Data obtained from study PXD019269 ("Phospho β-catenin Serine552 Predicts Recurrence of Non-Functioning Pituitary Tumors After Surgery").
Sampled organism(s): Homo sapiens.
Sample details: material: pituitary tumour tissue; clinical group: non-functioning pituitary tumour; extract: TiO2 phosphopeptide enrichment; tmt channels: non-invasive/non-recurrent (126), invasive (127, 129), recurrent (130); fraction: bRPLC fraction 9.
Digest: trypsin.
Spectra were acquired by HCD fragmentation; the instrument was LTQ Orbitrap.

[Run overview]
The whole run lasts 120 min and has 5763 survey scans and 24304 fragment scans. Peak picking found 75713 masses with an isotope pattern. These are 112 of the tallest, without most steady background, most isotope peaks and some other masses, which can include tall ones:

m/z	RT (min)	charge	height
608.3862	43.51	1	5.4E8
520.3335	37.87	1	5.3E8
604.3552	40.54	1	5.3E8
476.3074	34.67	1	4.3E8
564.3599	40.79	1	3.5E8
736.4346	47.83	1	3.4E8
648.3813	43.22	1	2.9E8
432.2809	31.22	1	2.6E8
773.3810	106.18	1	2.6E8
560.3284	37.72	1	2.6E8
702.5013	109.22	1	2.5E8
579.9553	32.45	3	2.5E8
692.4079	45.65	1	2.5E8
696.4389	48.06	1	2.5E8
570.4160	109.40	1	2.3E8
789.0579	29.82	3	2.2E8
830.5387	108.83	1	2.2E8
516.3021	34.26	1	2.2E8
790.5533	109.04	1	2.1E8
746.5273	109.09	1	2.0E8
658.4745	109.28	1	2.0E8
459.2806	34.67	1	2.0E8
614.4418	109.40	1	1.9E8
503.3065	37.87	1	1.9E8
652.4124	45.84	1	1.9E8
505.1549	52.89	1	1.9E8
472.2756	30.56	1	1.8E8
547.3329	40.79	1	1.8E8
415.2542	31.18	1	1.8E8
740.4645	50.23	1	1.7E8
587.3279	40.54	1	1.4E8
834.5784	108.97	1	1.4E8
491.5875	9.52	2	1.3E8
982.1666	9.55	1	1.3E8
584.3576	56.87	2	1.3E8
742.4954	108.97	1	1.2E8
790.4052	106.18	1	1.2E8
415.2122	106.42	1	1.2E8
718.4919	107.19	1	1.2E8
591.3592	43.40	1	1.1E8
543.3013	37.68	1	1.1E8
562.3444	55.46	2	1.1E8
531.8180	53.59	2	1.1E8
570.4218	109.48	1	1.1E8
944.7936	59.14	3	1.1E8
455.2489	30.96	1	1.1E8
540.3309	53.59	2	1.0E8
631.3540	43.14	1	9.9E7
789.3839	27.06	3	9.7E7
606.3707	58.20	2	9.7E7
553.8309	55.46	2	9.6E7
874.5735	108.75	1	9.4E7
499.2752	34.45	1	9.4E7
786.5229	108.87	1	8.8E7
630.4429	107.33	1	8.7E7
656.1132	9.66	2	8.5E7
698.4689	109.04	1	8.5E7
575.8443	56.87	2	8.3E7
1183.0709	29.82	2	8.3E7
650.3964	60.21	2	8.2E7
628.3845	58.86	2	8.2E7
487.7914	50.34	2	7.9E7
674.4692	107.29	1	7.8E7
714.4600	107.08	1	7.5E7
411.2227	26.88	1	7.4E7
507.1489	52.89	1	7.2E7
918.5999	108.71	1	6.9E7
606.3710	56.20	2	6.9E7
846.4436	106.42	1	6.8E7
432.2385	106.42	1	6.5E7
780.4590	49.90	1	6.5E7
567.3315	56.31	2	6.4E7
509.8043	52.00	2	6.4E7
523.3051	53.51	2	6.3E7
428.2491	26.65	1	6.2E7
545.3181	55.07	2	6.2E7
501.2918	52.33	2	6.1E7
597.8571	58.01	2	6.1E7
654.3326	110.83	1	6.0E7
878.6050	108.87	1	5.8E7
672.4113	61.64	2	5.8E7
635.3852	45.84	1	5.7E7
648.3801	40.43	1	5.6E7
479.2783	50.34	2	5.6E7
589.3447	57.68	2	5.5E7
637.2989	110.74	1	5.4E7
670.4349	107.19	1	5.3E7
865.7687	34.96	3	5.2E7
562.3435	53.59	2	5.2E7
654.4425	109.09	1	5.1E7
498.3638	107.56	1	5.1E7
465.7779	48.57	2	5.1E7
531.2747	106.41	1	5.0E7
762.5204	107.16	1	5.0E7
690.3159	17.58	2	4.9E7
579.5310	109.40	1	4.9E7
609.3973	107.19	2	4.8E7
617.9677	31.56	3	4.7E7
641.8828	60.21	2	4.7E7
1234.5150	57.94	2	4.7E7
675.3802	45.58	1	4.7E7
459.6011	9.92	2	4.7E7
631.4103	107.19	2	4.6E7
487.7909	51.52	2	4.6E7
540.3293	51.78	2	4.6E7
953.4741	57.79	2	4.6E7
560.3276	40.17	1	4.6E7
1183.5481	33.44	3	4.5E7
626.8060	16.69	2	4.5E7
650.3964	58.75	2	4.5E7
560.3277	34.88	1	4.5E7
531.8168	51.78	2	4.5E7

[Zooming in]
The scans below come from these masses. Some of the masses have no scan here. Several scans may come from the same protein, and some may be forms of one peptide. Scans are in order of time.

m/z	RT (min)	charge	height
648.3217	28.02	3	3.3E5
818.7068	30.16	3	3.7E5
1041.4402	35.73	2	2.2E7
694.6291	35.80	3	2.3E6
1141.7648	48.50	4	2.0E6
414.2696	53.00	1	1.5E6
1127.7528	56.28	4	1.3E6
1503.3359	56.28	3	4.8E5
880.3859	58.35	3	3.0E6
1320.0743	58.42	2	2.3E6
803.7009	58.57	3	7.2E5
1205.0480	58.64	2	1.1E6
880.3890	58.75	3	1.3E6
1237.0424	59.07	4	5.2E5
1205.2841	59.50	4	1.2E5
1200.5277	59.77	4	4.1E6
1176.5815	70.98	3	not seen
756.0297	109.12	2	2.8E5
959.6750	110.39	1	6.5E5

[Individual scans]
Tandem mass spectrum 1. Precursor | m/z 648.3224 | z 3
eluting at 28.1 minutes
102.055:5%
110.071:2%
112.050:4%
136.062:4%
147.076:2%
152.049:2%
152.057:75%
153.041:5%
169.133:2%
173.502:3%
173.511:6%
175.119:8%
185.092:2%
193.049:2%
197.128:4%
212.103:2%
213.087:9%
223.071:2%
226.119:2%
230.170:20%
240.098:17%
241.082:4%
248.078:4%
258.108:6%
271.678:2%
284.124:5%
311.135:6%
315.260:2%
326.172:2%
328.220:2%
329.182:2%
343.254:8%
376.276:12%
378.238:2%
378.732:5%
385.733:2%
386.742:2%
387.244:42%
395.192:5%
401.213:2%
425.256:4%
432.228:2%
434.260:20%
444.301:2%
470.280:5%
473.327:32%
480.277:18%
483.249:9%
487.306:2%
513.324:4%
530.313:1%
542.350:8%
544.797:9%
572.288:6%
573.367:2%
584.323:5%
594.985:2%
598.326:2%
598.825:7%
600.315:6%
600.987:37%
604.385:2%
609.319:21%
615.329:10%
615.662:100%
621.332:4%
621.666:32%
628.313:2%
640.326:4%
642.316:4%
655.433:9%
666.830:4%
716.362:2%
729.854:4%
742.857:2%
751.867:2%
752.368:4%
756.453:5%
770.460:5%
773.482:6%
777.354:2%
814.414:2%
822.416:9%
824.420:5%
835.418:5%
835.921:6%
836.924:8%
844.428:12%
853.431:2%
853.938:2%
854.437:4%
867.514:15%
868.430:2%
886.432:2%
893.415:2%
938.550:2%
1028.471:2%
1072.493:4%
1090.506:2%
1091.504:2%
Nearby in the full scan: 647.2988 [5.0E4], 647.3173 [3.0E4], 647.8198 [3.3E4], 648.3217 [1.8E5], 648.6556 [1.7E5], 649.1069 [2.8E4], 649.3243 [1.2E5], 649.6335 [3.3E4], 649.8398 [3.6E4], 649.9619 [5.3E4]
Sequence: (+229.16)-LTS(+79.97)DEEGEPSGK(+229.16)R 98%
Source protein: RNA polymerase-associated protein LEO1 (LEO1, Q8WVC0)
Labelled peaks: 102.055 = E immonium | 175.119 = y(1) | 230.170 = cleaved tag | 284.124 = internal GEP | 315.260 = a(1) | 343.254 = b(1) | 378.238 = y(5)-H2O++ | 378.732 = y(5)-NH3++ | 387.244 = y(5)++ | 444.301 = b(2) | 480.277 = y(7)++ | 513.324 = b(3)-H3PO4 | 544.797 = y(8)++ | 600.315 = y(9)-H2O++ | 609.319 = y(9)++ | 615.662 = precursor-H3PO4+++ | 642.316 = precursor-H2O+++ | 666.830 = y(10)++ | 751.867 = y(12)-H3PO4++ | 756.453 = y(5)-NH3 | 773.482 = y(5) | 886.432 = b(6)-H3PO4 | 1072.493 = b(8)-H3PO4

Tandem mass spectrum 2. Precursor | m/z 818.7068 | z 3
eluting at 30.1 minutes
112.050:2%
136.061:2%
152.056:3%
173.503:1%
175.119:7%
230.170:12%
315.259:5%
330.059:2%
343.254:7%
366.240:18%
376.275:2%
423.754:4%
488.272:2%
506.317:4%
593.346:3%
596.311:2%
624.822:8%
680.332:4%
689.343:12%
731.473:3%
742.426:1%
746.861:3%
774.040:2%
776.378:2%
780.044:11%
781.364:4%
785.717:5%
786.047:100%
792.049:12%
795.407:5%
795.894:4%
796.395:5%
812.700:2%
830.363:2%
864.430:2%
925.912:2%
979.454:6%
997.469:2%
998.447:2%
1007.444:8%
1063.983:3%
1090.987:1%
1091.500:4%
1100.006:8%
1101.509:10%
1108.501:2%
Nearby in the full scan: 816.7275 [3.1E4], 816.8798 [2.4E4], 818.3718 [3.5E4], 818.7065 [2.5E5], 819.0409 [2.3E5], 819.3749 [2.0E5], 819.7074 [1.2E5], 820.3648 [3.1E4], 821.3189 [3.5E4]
Sequence: (+229.16)-IYSSDS(+79.97)DEGSEEDK(+229.16)AQR 99%
Source protein: RNA polymerase-associated protein LEO1 (LEO1, Q8WVC0)
Labelled peaks: 175.119 = y(1) | 230.170 = cleaved tag | 315.259 = a(1) | 343.254 = b(1) | 366.240 = y(4)++ | 423.754 = y(5)++ | 488.272 = y(6)++ | 506.317 = b(2) | 593.346 = b(3) | 596.311 = y(8)++ | 624.822 = y(9)++ | 680.332 = y(10)-H2O++ | 689.343 = y(10)++ | 731.473 = y(4) | 746.861 = y(11)++ | 781.364 = y(12)-H3PO4++ | 786.047 = precursor-H3PO4+++ | 795.407 = b(5) | 812.700 = precursor-H2O+++ | 830.363 = y(12)++ | 864.430 = b(6)-H3PO4 | 925.912 = y(15)-H3PO4++ | 979.454 = b(7)-H3PO4 | 1007.444 = y(16)-H3PO4++ | 1108.501 = b(8)-H3PO4

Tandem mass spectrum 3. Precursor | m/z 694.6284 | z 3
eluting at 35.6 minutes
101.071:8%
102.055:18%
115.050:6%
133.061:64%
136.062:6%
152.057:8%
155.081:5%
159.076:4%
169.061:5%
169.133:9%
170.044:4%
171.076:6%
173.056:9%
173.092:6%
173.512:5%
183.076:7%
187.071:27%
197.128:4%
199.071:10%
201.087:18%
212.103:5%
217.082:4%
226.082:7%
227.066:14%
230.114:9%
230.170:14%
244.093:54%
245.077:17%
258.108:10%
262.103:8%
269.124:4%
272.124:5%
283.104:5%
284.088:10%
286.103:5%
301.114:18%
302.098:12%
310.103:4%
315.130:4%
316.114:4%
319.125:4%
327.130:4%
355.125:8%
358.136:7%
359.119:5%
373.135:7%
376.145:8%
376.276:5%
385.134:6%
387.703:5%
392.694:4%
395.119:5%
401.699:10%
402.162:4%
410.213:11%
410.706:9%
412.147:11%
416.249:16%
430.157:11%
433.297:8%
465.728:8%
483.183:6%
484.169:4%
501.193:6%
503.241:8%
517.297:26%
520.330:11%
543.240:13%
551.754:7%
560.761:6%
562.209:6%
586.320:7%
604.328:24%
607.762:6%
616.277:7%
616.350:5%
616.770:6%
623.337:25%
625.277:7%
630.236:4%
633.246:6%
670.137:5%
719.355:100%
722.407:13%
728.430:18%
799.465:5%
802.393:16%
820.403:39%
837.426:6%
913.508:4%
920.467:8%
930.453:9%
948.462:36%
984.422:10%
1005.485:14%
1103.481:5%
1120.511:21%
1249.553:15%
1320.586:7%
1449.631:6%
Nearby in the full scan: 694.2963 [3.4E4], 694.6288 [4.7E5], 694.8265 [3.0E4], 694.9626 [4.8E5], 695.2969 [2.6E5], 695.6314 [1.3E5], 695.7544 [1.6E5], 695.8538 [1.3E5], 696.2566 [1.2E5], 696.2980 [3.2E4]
Sequence: (+229.16)-WTSDTQGDEAEAGEGGEN 99%
Source protein: 14-3-3 protein zeta/delta (YWHAZ, P63104)
Labelled peaks: 101.071 = Q immonium | 102.055 = E immonium | 115.050 = y(1)-H2O | 133.061 = y(1) | 159.076 = internal GE-CO | 169.061 = internal GE-H2O | 173.056 = internal GD | 173.092 = internal EA-CO | 183.076 = internal EA-H2O | 187.071 = internal GE | 199.071 = internal DT-H2O | 201.087 = internal EA | 212.103 = internal TQ-H2O | 217.082 = internal DT | 230.114 = internal TQ | 230.170 = cleaved tag | 244.093 = y(2)-H2O | 245.077 = y(2)-NH3 | 258.108 = internal EAG | 262.103 = y(2) | 272.124 = internal AEA | 301.114 = y(3)-H2O | 302.098 = y(3)-NH3 | 315.130 = internal AGEG | 316.114 = internal DEA | 319.125 = y(3) | 358.136 = y(4)-H2O | 359.119 = y(4)-NH3 | 373.135 = internal GDEA | 376.145 = y(4) | 402.162 = internal DTQG | 416.249 = b(1) | 430.157 = internal QGDE | 517.297 = b(2) | 562.209 = y(6) | 586.320 = b(3)-H2O | 604.328 = b(3) | 633.246 = y(7) | 719.355 = b(4) | 802.393 = b(5)-H2O | 820.403 = b(5) | 920.467 = a(6) | 930.453 = b(6)-H2O | 948.462 = b(6) | 1005.485 = b(7) | 1103.481 = b(8)-NH3 | 1120.511 = b(8) | 1249.553 = b(9) | 1320.586 = b(10) | 1449.631 = b(11)

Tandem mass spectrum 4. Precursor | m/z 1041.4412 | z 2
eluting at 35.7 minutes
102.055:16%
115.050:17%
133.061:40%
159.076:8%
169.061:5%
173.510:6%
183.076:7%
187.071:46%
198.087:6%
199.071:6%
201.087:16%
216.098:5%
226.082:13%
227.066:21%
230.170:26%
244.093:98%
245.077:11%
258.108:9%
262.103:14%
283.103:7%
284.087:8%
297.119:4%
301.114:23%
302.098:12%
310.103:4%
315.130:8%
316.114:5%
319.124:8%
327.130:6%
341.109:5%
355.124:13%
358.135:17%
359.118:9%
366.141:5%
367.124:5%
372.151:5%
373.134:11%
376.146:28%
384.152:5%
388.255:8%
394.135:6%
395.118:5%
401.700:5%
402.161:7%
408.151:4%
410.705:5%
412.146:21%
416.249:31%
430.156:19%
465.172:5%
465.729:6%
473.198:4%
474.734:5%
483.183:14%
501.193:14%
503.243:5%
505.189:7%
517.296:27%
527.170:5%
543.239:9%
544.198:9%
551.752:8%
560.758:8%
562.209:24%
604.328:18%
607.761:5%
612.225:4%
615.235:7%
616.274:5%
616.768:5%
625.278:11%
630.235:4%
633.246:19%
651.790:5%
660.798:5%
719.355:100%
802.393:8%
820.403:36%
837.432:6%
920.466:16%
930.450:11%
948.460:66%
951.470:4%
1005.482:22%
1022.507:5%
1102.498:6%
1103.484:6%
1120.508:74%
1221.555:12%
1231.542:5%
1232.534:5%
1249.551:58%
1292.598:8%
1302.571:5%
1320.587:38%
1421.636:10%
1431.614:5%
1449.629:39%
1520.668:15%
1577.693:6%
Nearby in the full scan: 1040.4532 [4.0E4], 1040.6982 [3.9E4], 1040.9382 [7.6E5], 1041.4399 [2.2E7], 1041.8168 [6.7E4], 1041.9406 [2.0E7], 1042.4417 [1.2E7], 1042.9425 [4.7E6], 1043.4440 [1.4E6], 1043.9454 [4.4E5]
Same neutral mass as scan 3, in a different charge state and at about the same time. Recurring here: scan 3's b(10), b(11), y(1), y(2), y(3), y(4), y(6) and y(7).
Sequence: (+229.16)-WTSDTQGDEAEAGEGGEN 99%
Source protein: 14-3-3 protein zeta/delta (YWHAZ, P63104)
Labelled peaks: 102.055 = E immonium | 115.050 = y(1)-H2O | 133.061 = y(1) | 159.076 = internal GE-CO | 169.061 = internal GE-H2O | 183.076 = internal EA-H2O | 187.071 = internal GE | 201.087 = internal EA | 230.170 = cleaved tag | 244.093 = y(2)-H2O | 245.077 = y(2)-NH3 | 258.108 = internal EAG | 262.103 = y(2) | 301.114 = y(3)-H2O | 302.098 = y(3)-NH3 | 315.130 = internal AGEG | 316.114 = internal DEA | 319.124 = y(3) | 358.135 = y(4)-H2O | 359.118 = y(4)-NH3 | 373.134 = internal GDEA | 376.146 = y(4) | 388.255 = a(1) | 402.161 = internal DTQG | 416.249 = b(1) | 430.156 = internal QGDE | 505.189 = y(5) | 517.296 = b(2) | 544.198 = y(6)-H2O | 562.209 = y(6) | 604.328 = b(3) | 615.235 = y(7)-H2O | 633.246 = y(7) | 719.355 = b(4) | 802.393 = b(5)-H2O | 820.403 = b(5) | 920.466 = a(6) | 930.450 = b(6)-H2O | 948.460 = b(6) | 1005.482 = b(7) | 1102.498 = b(8)-H2O | 1103.484 = b(8)-NH3 | 1120.508 = b(8) | 1221.555 = a(9) | 1231.542 = b(9)-H2O | 1232.534 = b(9)-NH3 | 1249.551 = b(9) | 1292.598 = a(10) | 1302.571 = b(10)-H2O | 1320.587 = b(10) | 1421.636 = a(11) | 1431.614 = b(11)-H2O | 1449.629 = b(11) | 1520.668 = b(12) | 1577.693 = b(13)

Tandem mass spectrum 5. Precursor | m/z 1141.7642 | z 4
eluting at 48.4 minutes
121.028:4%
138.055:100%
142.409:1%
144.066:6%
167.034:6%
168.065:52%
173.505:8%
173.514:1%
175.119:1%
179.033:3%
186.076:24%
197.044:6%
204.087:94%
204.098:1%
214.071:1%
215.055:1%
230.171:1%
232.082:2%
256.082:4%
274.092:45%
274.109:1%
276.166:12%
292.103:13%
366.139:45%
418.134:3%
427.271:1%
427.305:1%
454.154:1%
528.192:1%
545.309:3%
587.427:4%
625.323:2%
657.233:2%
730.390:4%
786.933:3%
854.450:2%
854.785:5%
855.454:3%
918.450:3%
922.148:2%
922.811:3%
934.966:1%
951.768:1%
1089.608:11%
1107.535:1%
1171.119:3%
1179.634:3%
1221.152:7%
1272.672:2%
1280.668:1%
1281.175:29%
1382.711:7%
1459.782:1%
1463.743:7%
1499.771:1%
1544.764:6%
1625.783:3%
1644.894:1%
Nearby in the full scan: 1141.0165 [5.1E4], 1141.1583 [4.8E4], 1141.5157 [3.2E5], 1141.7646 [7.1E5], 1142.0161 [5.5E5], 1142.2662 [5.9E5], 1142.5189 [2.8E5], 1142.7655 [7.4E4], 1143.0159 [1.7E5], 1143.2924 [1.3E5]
Sequence: (+229.16)-K(+229.16)VC(+57.02)QDC(+57.02)PLLAPLN(+2204.77)DTR picked at isotope +1 90%
Source protein: Alpha-2-HS-glycoprotein (AHSG, P02765)
Labelled peaks: 138.055 = HexNAc fragment oxonium | 144.066 = HexNAc fragment oxonium | 168.065 = HexNAc-2H2O oxonium | 175.119 = y(1) | 186.076 = HexNAc-H2O oxonium | 204.087 = HexNAc oxonium | 230.171 = cleaved tag | 274.092 = NeuAc-H2O oxonium | 276.166 = y(2) | 292.103 = NeuAc oxonium | 366.139 = HexHexNAc oxonium | 528.192 = Hex2HexNAc oxonium | 545.309 = b(5)++ | 587.427 = b(1) | 625.323 = b(6)++ | 657.233 = HexHexNAcNeuAc oxonium | 730.390 = b(8)++ | 786.933 = b(9)++ | 854.450 = Y1+++ | 854.785 = Y1+++ M+1 | 922.148 = Y2+++ | 1089.608 = b(5) | 1179.634 = Y0++ | 1281.175 = Y1++ | 1382.711 = Y2++ | 1459.782 = b(8) | 1463.743 = Y3++ | 1544.764 = Y4++ | 1625.783 = Y5++

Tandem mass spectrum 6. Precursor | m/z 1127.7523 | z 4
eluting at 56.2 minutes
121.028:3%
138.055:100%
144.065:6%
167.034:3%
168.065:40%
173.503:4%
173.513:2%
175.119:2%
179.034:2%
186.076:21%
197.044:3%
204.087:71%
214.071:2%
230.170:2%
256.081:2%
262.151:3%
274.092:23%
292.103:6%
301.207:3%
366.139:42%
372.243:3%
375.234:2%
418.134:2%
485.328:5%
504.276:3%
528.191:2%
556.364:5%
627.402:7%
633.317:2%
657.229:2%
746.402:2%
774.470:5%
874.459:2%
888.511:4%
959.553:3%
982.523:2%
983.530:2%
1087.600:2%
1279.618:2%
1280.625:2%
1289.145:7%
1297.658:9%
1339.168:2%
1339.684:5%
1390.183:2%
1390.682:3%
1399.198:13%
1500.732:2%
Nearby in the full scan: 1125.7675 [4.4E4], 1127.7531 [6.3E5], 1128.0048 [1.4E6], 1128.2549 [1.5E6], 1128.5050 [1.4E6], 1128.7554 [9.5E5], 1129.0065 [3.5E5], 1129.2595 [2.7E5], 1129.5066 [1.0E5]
Sequence: (+229.16)-AALAAFNAQNN(+1913.68)GSNFQLEEISR 90%
Source protein: Alpha-2-HS-glycoprotein (AHSG, P02765)
Labelled peaks: 138.055 = HexNAc fragment oxonium | 144.065 = HexNAc fragment oxonium | 168.065 = HexNAc-2H2O oxonium | 175.119 = y(1) | 186.076 = HexNAc-H2O oxonium | 204.087 = HexNAc oxonium | 230.170 = cleaved tag | 262.151 = y(2) | 274.092 = NeuAc-H2O oxonium | 292.103 = NeuAc oxonium | 301.207 = b(1) | 366.139 = HexHexNAc oxonium | 372.243 = b(2) | 375.234 = y(3) | 485.328 = b(3) | 504.276 = y(4) | 528.191 = Hex2HexNAc oxonium | 556.364 = b(4) | 627.402 = b(5) | 633.317 = y(5) | 657.229 = HexHexNAcNeuAc oxonium | 746.402 = y(6) | 774.470 = b(6) | 874.459 = y(7) | 888.511 = b(7) | 959.553 = b(8) | 1087.600 = b(9) | 1279.618 = y(11) | 1280.625 = y(11) M+1 | 1297.658 = Y0++ | 1399.198 = Y1++ | 1500.732 = Y2++

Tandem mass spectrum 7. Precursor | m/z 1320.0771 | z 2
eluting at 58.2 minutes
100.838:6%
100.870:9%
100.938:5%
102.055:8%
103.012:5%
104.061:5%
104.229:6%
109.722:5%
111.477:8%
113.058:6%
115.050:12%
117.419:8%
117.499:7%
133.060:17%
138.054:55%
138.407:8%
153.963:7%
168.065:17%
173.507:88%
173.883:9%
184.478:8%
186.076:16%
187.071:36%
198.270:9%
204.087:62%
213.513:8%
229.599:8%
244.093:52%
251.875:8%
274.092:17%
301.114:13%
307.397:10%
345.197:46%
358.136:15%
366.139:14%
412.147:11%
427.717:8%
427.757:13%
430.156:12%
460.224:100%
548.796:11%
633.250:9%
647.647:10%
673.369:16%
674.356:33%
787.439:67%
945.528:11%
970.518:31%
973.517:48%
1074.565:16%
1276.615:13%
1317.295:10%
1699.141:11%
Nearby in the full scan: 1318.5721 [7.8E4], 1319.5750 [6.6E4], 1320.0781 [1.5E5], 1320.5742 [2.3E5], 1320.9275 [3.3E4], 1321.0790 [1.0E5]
Against scan 4, this peptide measures about 557.27 Da heavier. The peaks in common include scan 4's y(1) and y(7). Moved by the same mass: scan 4's b(1) to 973.517 (b(6) here), b(2) to 1074.565 (b(7) here), b(4) to 1276.615 (b(9) here).
Sequence: (+229.16)-DN(+0.98)LTLWTSDTQGDEAEAGEGGEN 90%
Source protein: 14-3-3 protein zeta/delta (YWHAZ, P63104)
Labelled peaks: 102.055 = E immonium | 115.050 = y(1)-H2O | 133.060 = y(1) | 187.071 = internal GE | 244.093 = y(2)-H2O | 301.114 = y(3)-H2O | 345.197 = b(1) | 358.136 = y(4)-H2O | 430.156 = internal QGDE | 460.224 = b(2) | 633.250 = y(7) | 674.356 = b(4) | 787.439 = b(5) | 945.528 = a(6) | 973.517 = b(6) | 1074.565 = b(7) | 1276.615 = b(9)

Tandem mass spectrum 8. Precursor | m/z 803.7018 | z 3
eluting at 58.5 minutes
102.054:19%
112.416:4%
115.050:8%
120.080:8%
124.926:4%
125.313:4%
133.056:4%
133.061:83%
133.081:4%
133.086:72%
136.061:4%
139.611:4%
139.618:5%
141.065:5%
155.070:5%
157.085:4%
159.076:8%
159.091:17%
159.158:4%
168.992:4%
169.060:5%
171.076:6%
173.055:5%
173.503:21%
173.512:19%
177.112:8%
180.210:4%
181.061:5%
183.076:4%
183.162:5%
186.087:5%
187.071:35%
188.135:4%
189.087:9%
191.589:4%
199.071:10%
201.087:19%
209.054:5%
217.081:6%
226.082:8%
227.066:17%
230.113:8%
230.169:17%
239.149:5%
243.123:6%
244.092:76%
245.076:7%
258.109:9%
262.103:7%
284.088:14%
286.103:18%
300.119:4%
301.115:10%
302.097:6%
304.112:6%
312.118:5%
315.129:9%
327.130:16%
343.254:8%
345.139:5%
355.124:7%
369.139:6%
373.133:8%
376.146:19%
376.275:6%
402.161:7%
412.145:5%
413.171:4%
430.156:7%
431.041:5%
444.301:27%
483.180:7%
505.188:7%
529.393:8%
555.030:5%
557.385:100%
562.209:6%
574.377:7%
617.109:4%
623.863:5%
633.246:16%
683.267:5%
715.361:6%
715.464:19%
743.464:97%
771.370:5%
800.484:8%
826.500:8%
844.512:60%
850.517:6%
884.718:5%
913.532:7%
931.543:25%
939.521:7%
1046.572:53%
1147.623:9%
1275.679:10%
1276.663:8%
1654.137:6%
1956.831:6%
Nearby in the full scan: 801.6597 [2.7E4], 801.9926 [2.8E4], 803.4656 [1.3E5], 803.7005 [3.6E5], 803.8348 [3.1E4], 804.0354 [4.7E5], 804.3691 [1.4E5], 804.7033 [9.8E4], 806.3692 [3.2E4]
Compared with scan 4, this peptide measures about 327.22 Da heavier. Shared peaks include that scan's y(1), y(2), y(4), y(5), y(6) and y(7). Moved by the same mass: that scan's b(1) to 743.464 (b(4) here), b(2) to 844.512 (b(5) here), b(3) to 931.543 (b(6) here), b(4) to 1046.572 (b(7) here), b(5) to 1147.623 (b(8) here).
Sequence: (+229.16)-LTLWTSDTQGDEAEAGEGGEN 99%
Source protein: 14-3-3 protein zeta/delta (YWHAZ, P63104)
Labelled peaks: 102.054 = E immonium | 115.050 = y(1)-H2O | 133.061 = y(1) | 159.076 = internal GE-CO | 159.091 = W immonium | 169.060 = internal GE-H2O | 171.076 = internal TS-H2O | 173.055 = internal GD | 183.076 = internal EA-H2O | 186.087 = internal QG | 187.071 = internal GE | 189.087 = internal TS | 199.071 = internal DT-H2O | 201.087 = internal EA | 217.081 = internal DT | 230.113 = internal TQ | 230.169 = cleaved tag | 244.092 = y(2)-H2O | 245.076 = y(2)-NH3 | 258.109 = internal EAG | 262.103 = y(2) | 286.103 = internal TSD-H2O | 301.115 = y(3)-H2O | 302.097 = y(3)-NH3 | 304.112 = internal TSD | 315.129 = internal AGEG | 327.130 = internal DTQ-H2O | 343.254 = b(1) | 345.139 = internal DTQ | 373.133 = internal GDEA | 376.146 = y(4) | 402.161 = internal DTQG | 430.156 = internal QGDE | 444.301 = b(2) | 505.188 = y(5) | 529.393 = a(3) | 557.385 = b(3) | 562.209 = y(6) | 633.246 = y(7) | 743.464 = b(4) | 826.500 = b(5)-H2O | 844.512 = b(5) | 913.532 = b(6)-H2O | 931.543 = b(6) | 1046.572 = b(7) | 1147.623 = b(8) | 1275.679 = b(9)

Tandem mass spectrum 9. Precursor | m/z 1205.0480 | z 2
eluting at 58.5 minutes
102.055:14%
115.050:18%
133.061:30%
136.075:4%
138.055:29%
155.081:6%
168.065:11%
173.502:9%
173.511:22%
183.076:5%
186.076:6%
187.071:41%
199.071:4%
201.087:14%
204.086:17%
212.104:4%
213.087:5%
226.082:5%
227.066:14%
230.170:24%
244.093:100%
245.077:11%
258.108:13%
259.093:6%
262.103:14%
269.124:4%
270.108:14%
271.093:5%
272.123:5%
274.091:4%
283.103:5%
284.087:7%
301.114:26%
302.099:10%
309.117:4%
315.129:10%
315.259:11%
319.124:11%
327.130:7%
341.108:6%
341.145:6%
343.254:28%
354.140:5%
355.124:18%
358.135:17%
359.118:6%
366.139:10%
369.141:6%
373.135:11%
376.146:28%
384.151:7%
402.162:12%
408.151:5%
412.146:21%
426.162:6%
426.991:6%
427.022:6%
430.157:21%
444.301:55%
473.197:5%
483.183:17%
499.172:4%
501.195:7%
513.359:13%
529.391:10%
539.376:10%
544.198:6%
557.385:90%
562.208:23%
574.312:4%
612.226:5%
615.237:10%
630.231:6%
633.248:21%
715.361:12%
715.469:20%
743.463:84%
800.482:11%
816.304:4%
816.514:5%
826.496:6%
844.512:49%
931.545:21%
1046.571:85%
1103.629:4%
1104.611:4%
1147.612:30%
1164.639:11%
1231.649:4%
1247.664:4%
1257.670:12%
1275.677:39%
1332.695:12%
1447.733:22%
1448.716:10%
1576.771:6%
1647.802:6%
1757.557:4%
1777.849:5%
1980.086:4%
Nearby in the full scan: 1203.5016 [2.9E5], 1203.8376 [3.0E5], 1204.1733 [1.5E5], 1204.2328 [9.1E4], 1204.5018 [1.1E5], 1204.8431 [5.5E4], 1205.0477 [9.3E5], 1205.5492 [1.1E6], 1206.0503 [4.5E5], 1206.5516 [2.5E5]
The same neutral mass as scan 8, in a different charge state and at about the same time. The peaks in common include that scan's b(7), b(8), b(9), y(1), y(2), y(4), y(6) and y(7).
Sequence: (+229.16)-LTLWTSDTQGDEAEAGEGGEN 99%
Source protein: 14-3-3 protein zeta/delta (YWHAZ, P63104)
Labelled peaks: 102.055 = E immonium | 115.050 = y(1)-H2O | 133.061 = y(1) | 183.076 = internal EA-H2O | 187.071 = internal GE | 201.087 = internal EA | 230.170 = cleaved tag | 244.093 = y(2)-H2O | 245.077 = y(2)-NH3 | 258.108 = internal EAG | 262.103 = y(2) | 272.123 = internal AEA | 301.114 = y(3)-H2O | 302.099 = y(3)-NH3 | 315.129 = internal AGEG | 315.259 = a(1) | 319.124 = y(3) | 343.254 = b(1) | 358.135 = y(4)-H2O | 359.118 = y(4)-NH3 | 373.135 = internal GDEA | 376.146 = y(4) | 402.162 = internal DTQG | 430.157 = internal QGDE | 444.301 = b(2) | 529.391 = a(3) | 539.376 = b(3)-H2O | 544.198 = y(6)-H2O | 557.385 = b(3) | 562.208 = y(6) | 615.237 = y(7)-H2O | 633.248 = y(7) | 715.469 = a(4) | 743.463 = b(4) | 816.304 = y(9)-NH3 | 816.514 = a(5) | 826.496 = b(5)-H2O | 844.512 = b(5) | 931.545 = b(6) | 1046.571 = b(7) | 1147.612 = b(8) | 1257.670 = b(9)-H2O | 1275.677 = b(9) | 1332.695 = b(10) | 1447.733 = b(11) | 1576.771 = b(12) | 1647.802 = b(13)

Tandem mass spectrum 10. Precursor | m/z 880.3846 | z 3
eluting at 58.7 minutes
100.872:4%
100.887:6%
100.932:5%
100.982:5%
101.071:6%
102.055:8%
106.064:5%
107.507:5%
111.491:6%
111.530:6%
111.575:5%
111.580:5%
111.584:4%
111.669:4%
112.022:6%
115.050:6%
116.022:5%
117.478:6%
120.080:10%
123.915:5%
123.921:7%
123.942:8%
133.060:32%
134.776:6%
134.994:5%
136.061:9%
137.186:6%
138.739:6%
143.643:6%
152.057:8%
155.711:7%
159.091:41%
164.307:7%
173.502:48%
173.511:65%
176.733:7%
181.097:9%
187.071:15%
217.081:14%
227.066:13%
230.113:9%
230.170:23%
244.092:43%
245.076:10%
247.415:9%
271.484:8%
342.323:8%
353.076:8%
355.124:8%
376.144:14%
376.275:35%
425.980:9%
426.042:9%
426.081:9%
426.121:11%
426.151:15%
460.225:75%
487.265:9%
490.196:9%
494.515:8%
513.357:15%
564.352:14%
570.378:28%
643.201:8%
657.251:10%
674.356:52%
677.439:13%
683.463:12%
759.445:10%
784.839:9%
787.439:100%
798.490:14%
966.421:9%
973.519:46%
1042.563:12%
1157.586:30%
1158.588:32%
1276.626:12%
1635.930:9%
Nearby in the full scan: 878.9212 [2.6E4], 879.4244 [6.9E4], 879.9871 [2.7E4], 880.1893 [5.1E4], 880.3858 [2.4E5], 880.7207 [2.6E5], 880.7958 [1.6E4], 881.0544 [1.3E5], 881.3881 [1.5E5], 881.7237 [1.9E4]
The same neutral mass as scan 7, at another charge. The peaks in common include that scan's b(2), b(4), b(5), b(6), b(9) and y(1).
Sequence: (+229.16)-DN(+0.98)LTLWTSDTQGDEAEAGEGGEN 90%
Source protein: 14-3-3 protein zeta/delta (YWHAZ, P63104)
Labelled peaks: 101.071 = Q immonium | 102.055 = E immonium | 115.050 = y(1)-H2O | 133.060 = y(1) | 159.091 = W immonium | 230.170 = cleaved tag | 244.092 = y(2)-H2O | 245.076 = y(2)-NH3 | 376.144 = y(4) | 460.225 = b(2) | 490.196 = internal WTSD | 674.356 = b(4) | 759.445 = a(5) | 787.439 = b(5) | 973.519 = b(6) | 1276.626 = b(9)

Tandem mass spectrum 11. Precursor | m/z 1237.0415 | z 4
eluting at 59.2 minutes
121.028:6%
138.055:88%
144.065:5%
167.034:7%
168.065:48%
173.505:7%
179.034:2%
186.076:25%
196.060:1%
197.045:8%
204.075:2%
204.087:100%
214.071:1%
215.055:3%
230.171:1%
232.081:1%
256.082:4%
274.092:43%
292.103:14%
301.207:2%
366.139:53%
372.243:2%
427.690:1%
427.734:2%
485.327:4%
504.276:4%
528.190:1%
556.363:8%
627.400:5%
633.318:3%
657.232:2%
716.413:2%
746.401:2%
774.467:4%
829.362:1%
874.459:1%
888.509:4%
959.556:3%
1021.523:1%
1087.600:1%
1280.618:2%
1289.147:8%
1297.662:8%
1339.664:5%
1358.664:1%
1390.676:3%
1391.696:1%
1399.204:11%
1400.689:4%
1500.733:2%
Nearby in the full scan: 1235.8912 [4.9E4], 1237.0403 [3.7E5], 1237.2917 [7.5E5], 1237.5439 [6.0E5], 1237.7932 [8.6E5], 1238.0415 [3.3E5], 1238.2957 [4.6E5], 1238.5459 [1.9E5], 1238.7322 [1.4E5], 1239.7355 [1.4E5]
Sequence: (+229.16)-AALAAFNAQNNGSNFQLEEISR plus an N-glycan near 2351 Da; its composition is open 90%
Source protein: Alpha-2-HS-glycoprotein (AHSG, P02765)
Labelled peaks: 138.055 = HexNAc fragment oxonium | 144.065 = HexNAc fragment oxonium | 168.065 = HexNAc-2H2O oxonium | 186.076 = HexNAc-H2O oxonium | 204.087 = HexNAc oxonium | 230.171 = cleaved tag | 301.207 = b(1) | 366.139 = HexHexNAc oxonium | 372.243 = b(2) | 485.327 = b(3) | 504.276 = y(4) | 528.190 = Hex2HexNAc oxonium | 556.363 = b(4) | 627.400 = b(5) | 633.318 = y(5) | 746.401 = y(6) | 774.467 = b(6) | 874.459 = y(7) | 888.509 = b(7) | 959.556 = b(8) | 1021.523 = y(8) | 1087.600 = b(9) | 1399.204 = Y1++ | 1500.733 = Y2++

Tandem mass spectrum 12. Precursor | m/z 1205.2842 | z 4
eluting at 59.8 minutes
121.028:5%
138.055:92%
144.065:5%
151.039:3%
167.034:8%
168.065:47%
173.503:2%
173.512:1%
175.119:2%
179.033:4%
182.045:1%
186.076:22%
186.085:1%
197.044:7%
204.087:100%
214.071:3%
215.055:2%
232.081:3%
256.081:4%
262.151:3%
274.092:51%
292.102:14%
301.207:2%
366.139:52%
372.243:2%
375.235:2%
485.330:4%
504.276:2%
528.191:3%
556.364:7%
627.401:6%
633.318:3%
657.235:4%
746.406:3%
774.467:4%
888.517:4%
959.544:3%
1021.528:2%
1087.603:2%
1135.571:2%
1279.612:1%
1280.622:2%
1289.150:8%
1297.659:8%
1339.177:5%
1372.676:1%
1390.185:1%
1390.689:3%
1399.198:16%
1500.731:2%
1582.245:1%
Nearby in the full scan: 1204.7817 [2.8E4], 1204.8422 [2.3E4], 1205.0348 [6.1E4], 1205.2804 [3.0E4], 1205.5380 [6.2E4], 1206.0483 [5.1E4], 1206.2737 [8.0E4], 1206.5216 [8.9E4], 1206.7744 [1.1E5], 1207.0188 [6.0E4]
Sequence: (+229.16)-AALAAFNAQNNGSNFQLEEISR with an N-glycan of about 2223 Da, composition not settled, taking the precursor as the M+1 isotope peak 90%
Source protein: Alpha-2-HS-glycoprotein (AHSG, P02765)
Labelled peaks: 138.055 = HexNAc fragment oxonium | 144.065 = HexNAc fragment oxonium | 168.065 = HexNAc-2H2O oxonium | 175.119 = y(1) | 186.076 = HexNAc-H2O oxonium | 186.085 = internal NA | 204.087 = HexNAc oxonium | 262.151 = y(2) | 301.207 = b(1) | 366.139 = HexHexNAc oxonium | 372.243 = b(2) | 375.235 = y(3) | 485.330 = b(3) | 504.276 = y(4) | 528.191 = Hex2HexNAc oxonium | 556.364 = b(4) | 627.401 = b(5) | 633.318 = y(5) | 746.406 = y(6) | 774.467 = b(6) | 888.517 = b(7) | 959.544 = b(8) | 1021.528 = y(8) | 1087.603 = b(9) | 1135.571 = y(9) | 1279.612 = y(11) | 1297.659 = Y0++ | 1399.198 = Y1++ | 1500.731 = Y2++

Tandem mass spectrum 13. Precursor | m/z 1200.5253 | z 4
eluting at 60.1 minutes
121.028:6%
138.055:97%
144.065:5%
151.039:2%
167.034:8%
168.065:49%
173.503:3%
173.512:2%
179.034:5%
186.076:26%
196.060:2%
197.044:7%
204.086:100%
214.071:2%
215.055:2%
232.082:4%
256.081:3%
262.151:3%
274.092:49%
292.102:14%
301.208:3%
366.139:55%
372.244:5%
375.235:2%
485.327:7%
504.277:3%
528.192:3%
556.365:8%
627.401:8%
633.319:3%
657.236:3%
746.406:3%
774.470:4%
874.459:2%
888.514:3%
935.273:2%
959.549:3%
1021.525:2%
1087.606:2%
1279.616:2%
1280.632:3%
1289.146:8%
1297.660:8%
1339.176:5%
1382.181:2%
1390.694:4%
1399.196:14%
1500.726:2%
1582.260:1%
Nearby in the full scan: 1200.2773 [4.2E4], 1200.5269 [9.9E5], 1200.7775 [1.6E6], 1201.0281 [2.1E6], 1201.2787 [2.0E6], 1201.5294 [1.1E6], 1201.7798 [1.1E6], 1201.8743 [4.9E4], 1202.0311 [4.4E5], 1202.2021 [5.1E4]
Sequence: (+229.16)-AALAAFNAQNN(+2204.77)GSNFQLEEISR 90%
Source protein: Alpha-2-HS-glycoprotein (AHSG, P02765)
Labelled peaks: 138.055 = HexNAc fragment oxonium | 144.065 = HexNAc fragment oxonium | 168.065 = HexNAc-2H2O oxonium | 186.076 = HexNAc-H2O oxonium | 204.086 = HexNAc oxonium | 262.151 = y(2) | 274.092 = NeuAc-H2O oxonium | 292.102 = NeuAc oxonium | 301.208 = b(1) | 366.139 = HexHexNAc oxonium | 372.244 = b(2) | 375.235 = y(3) | 485.327 = b(3) | 504.277 = y(4) | 528.192 = Hex2HexNAc oxonium | 556.365 = b(4) | 627.401 = b(5) | 633.319 = y(5) | 657.236 = HexHexNAcNeuAc oxonium | 746.406 = y(6) | 774.470 = b(6) | 874.459 = y(7) | 888.514 = b(7) | 959.549 = b(8) | 1021.525 = y(8) | 1087.606 = b(9) | 1279.616 = y(11) | 1399.196 = Y1++ | 1500.726 = Y2++

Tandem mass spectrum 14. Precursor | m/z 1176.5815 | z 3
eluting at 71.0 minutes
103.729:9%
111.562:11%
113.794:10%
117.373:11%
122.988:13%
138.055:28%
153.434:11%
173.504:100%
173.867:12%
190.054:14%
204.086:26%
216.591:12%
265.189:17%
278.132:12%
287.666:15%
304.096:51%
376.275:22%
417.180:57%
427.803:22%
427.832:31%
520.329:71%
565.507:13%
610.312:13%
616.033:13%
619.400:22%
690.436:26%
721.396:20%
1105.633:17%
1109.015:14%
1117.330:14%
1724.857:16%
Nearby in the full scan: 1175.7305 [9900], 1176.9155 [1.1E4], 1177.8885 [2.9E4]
Sequence: (+42.01)-M(+15.99)NLASQSGEAGAGQLLFANFNQDNTSLAVGSK(+229.16) 90%
Source protein: Isoform 2 of WD repeat domain phosphoinositide-interacting protein 2 (WIPI2, Q9Y4P8-2)
Labelled peaks: 190.054 = b(1) | 304.096 = b(2) | 376.275 = y(1) | 417.180 = b(3) | 520.329 = y(3) | 619.400 = y(4) | 690.436 = y(5) | 1105.633 = y(9)

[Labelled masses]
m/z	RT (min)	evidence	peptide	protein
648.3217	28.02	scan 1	(+229.16)-LTS(+79.97)DEEGEPSGK(+229.16)R	LEO1
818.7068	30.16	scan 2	(+229.16)-IYSSDS(+79.97)DEGSEEDK(+229.16)AQR	LEO1
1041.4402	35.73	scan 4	(+229.16)-WTSDTQGDEAEAGEGGEN	YWHAZ
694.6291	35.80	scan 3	(+229.16)-WTSDTQGDEAEAGEGGEN	YWHAZ
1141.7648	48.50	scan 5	(+229.16)-K(+229.16)VC(+57.02)QDC(+57.02)PLLAPLN(+2204.77)DTR picked at isotope +1	AHSG
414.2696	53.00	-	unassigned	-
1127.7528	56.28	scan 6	(+229.16)-AALAAFNAQNN(+1913.68)GSNFQLEEISR	AHSG
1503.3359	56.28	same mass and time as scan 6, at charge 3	(+229.16)-AALAAFNAQNN(+1913.68)GSNFQLEEISR	AHSG
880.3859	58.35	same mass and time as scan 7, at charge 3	(+229.16)-DN(+0.98)LTLWTSDTQGDEAEAGEGGEN	YWHAZ
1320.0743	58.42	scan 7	(+229.16)-DN(+0.98)LTLWTSDTQGDEAEAGEGGEN	YWHAZ
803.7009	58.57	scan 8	(+229.16)-LTLWTSDTQGDEAEAGEGGEN	YWHAZ
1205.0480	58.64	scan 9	(+229.16)-LTLWTSDTQGDEAEAGEGGEN	YWHAZ
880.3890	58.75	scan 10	(+229.16)-DN(+0.98)LTLWTSDTQGDEAEAGEGGEN	YWHAZ
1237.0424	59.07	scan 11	(+229.16)-AALAAFNAQNNGSNFQLEEISR with an N-glycan of about 2351 Da, composition not settled	AHSG
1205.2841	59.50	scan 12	(+229.16)-AALAAFNAQNNGSNFQLEEISR plus an N-glycan near 2223 Da; its composition is open, taking the precursor as the M+1 isotope peak	AHSG
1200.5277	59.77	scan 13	(+229.16)-AALAAFNAQNN(+2204.77)GSNFQLEEISR	AHSG
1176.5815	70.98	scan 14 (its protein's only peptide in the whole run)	(+42.01)-M(+15.99)NLASQSGEAGAGQLLFANFNQDNTSLAVGSK(+229.16)	WIPI2 (rests on one peptide)
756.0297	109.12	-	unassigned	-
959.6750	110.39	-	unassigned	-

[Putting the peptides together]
- Scans 1 and 2: 2 peptides of RNA polymerase-associated protein LEO1 (LEO1, Q8WVC0). These scans cover residues 605-621 and 628-640 of its 666 residues.
- Scans 3, 4, 7, 8, 9 and 10: 3 peptides of 14-3-3 protein zeta/delta (YWHAZ, P63104). These scans cover residues 223-245 of its 245 residues.
- Scans 5, 6, 11, 12 and 13: 2 peptides of Alpha-2-HS-glycoprotein (AHSG, P02765). These scans cover residues 144-159 and 166-187 of its 367 residues.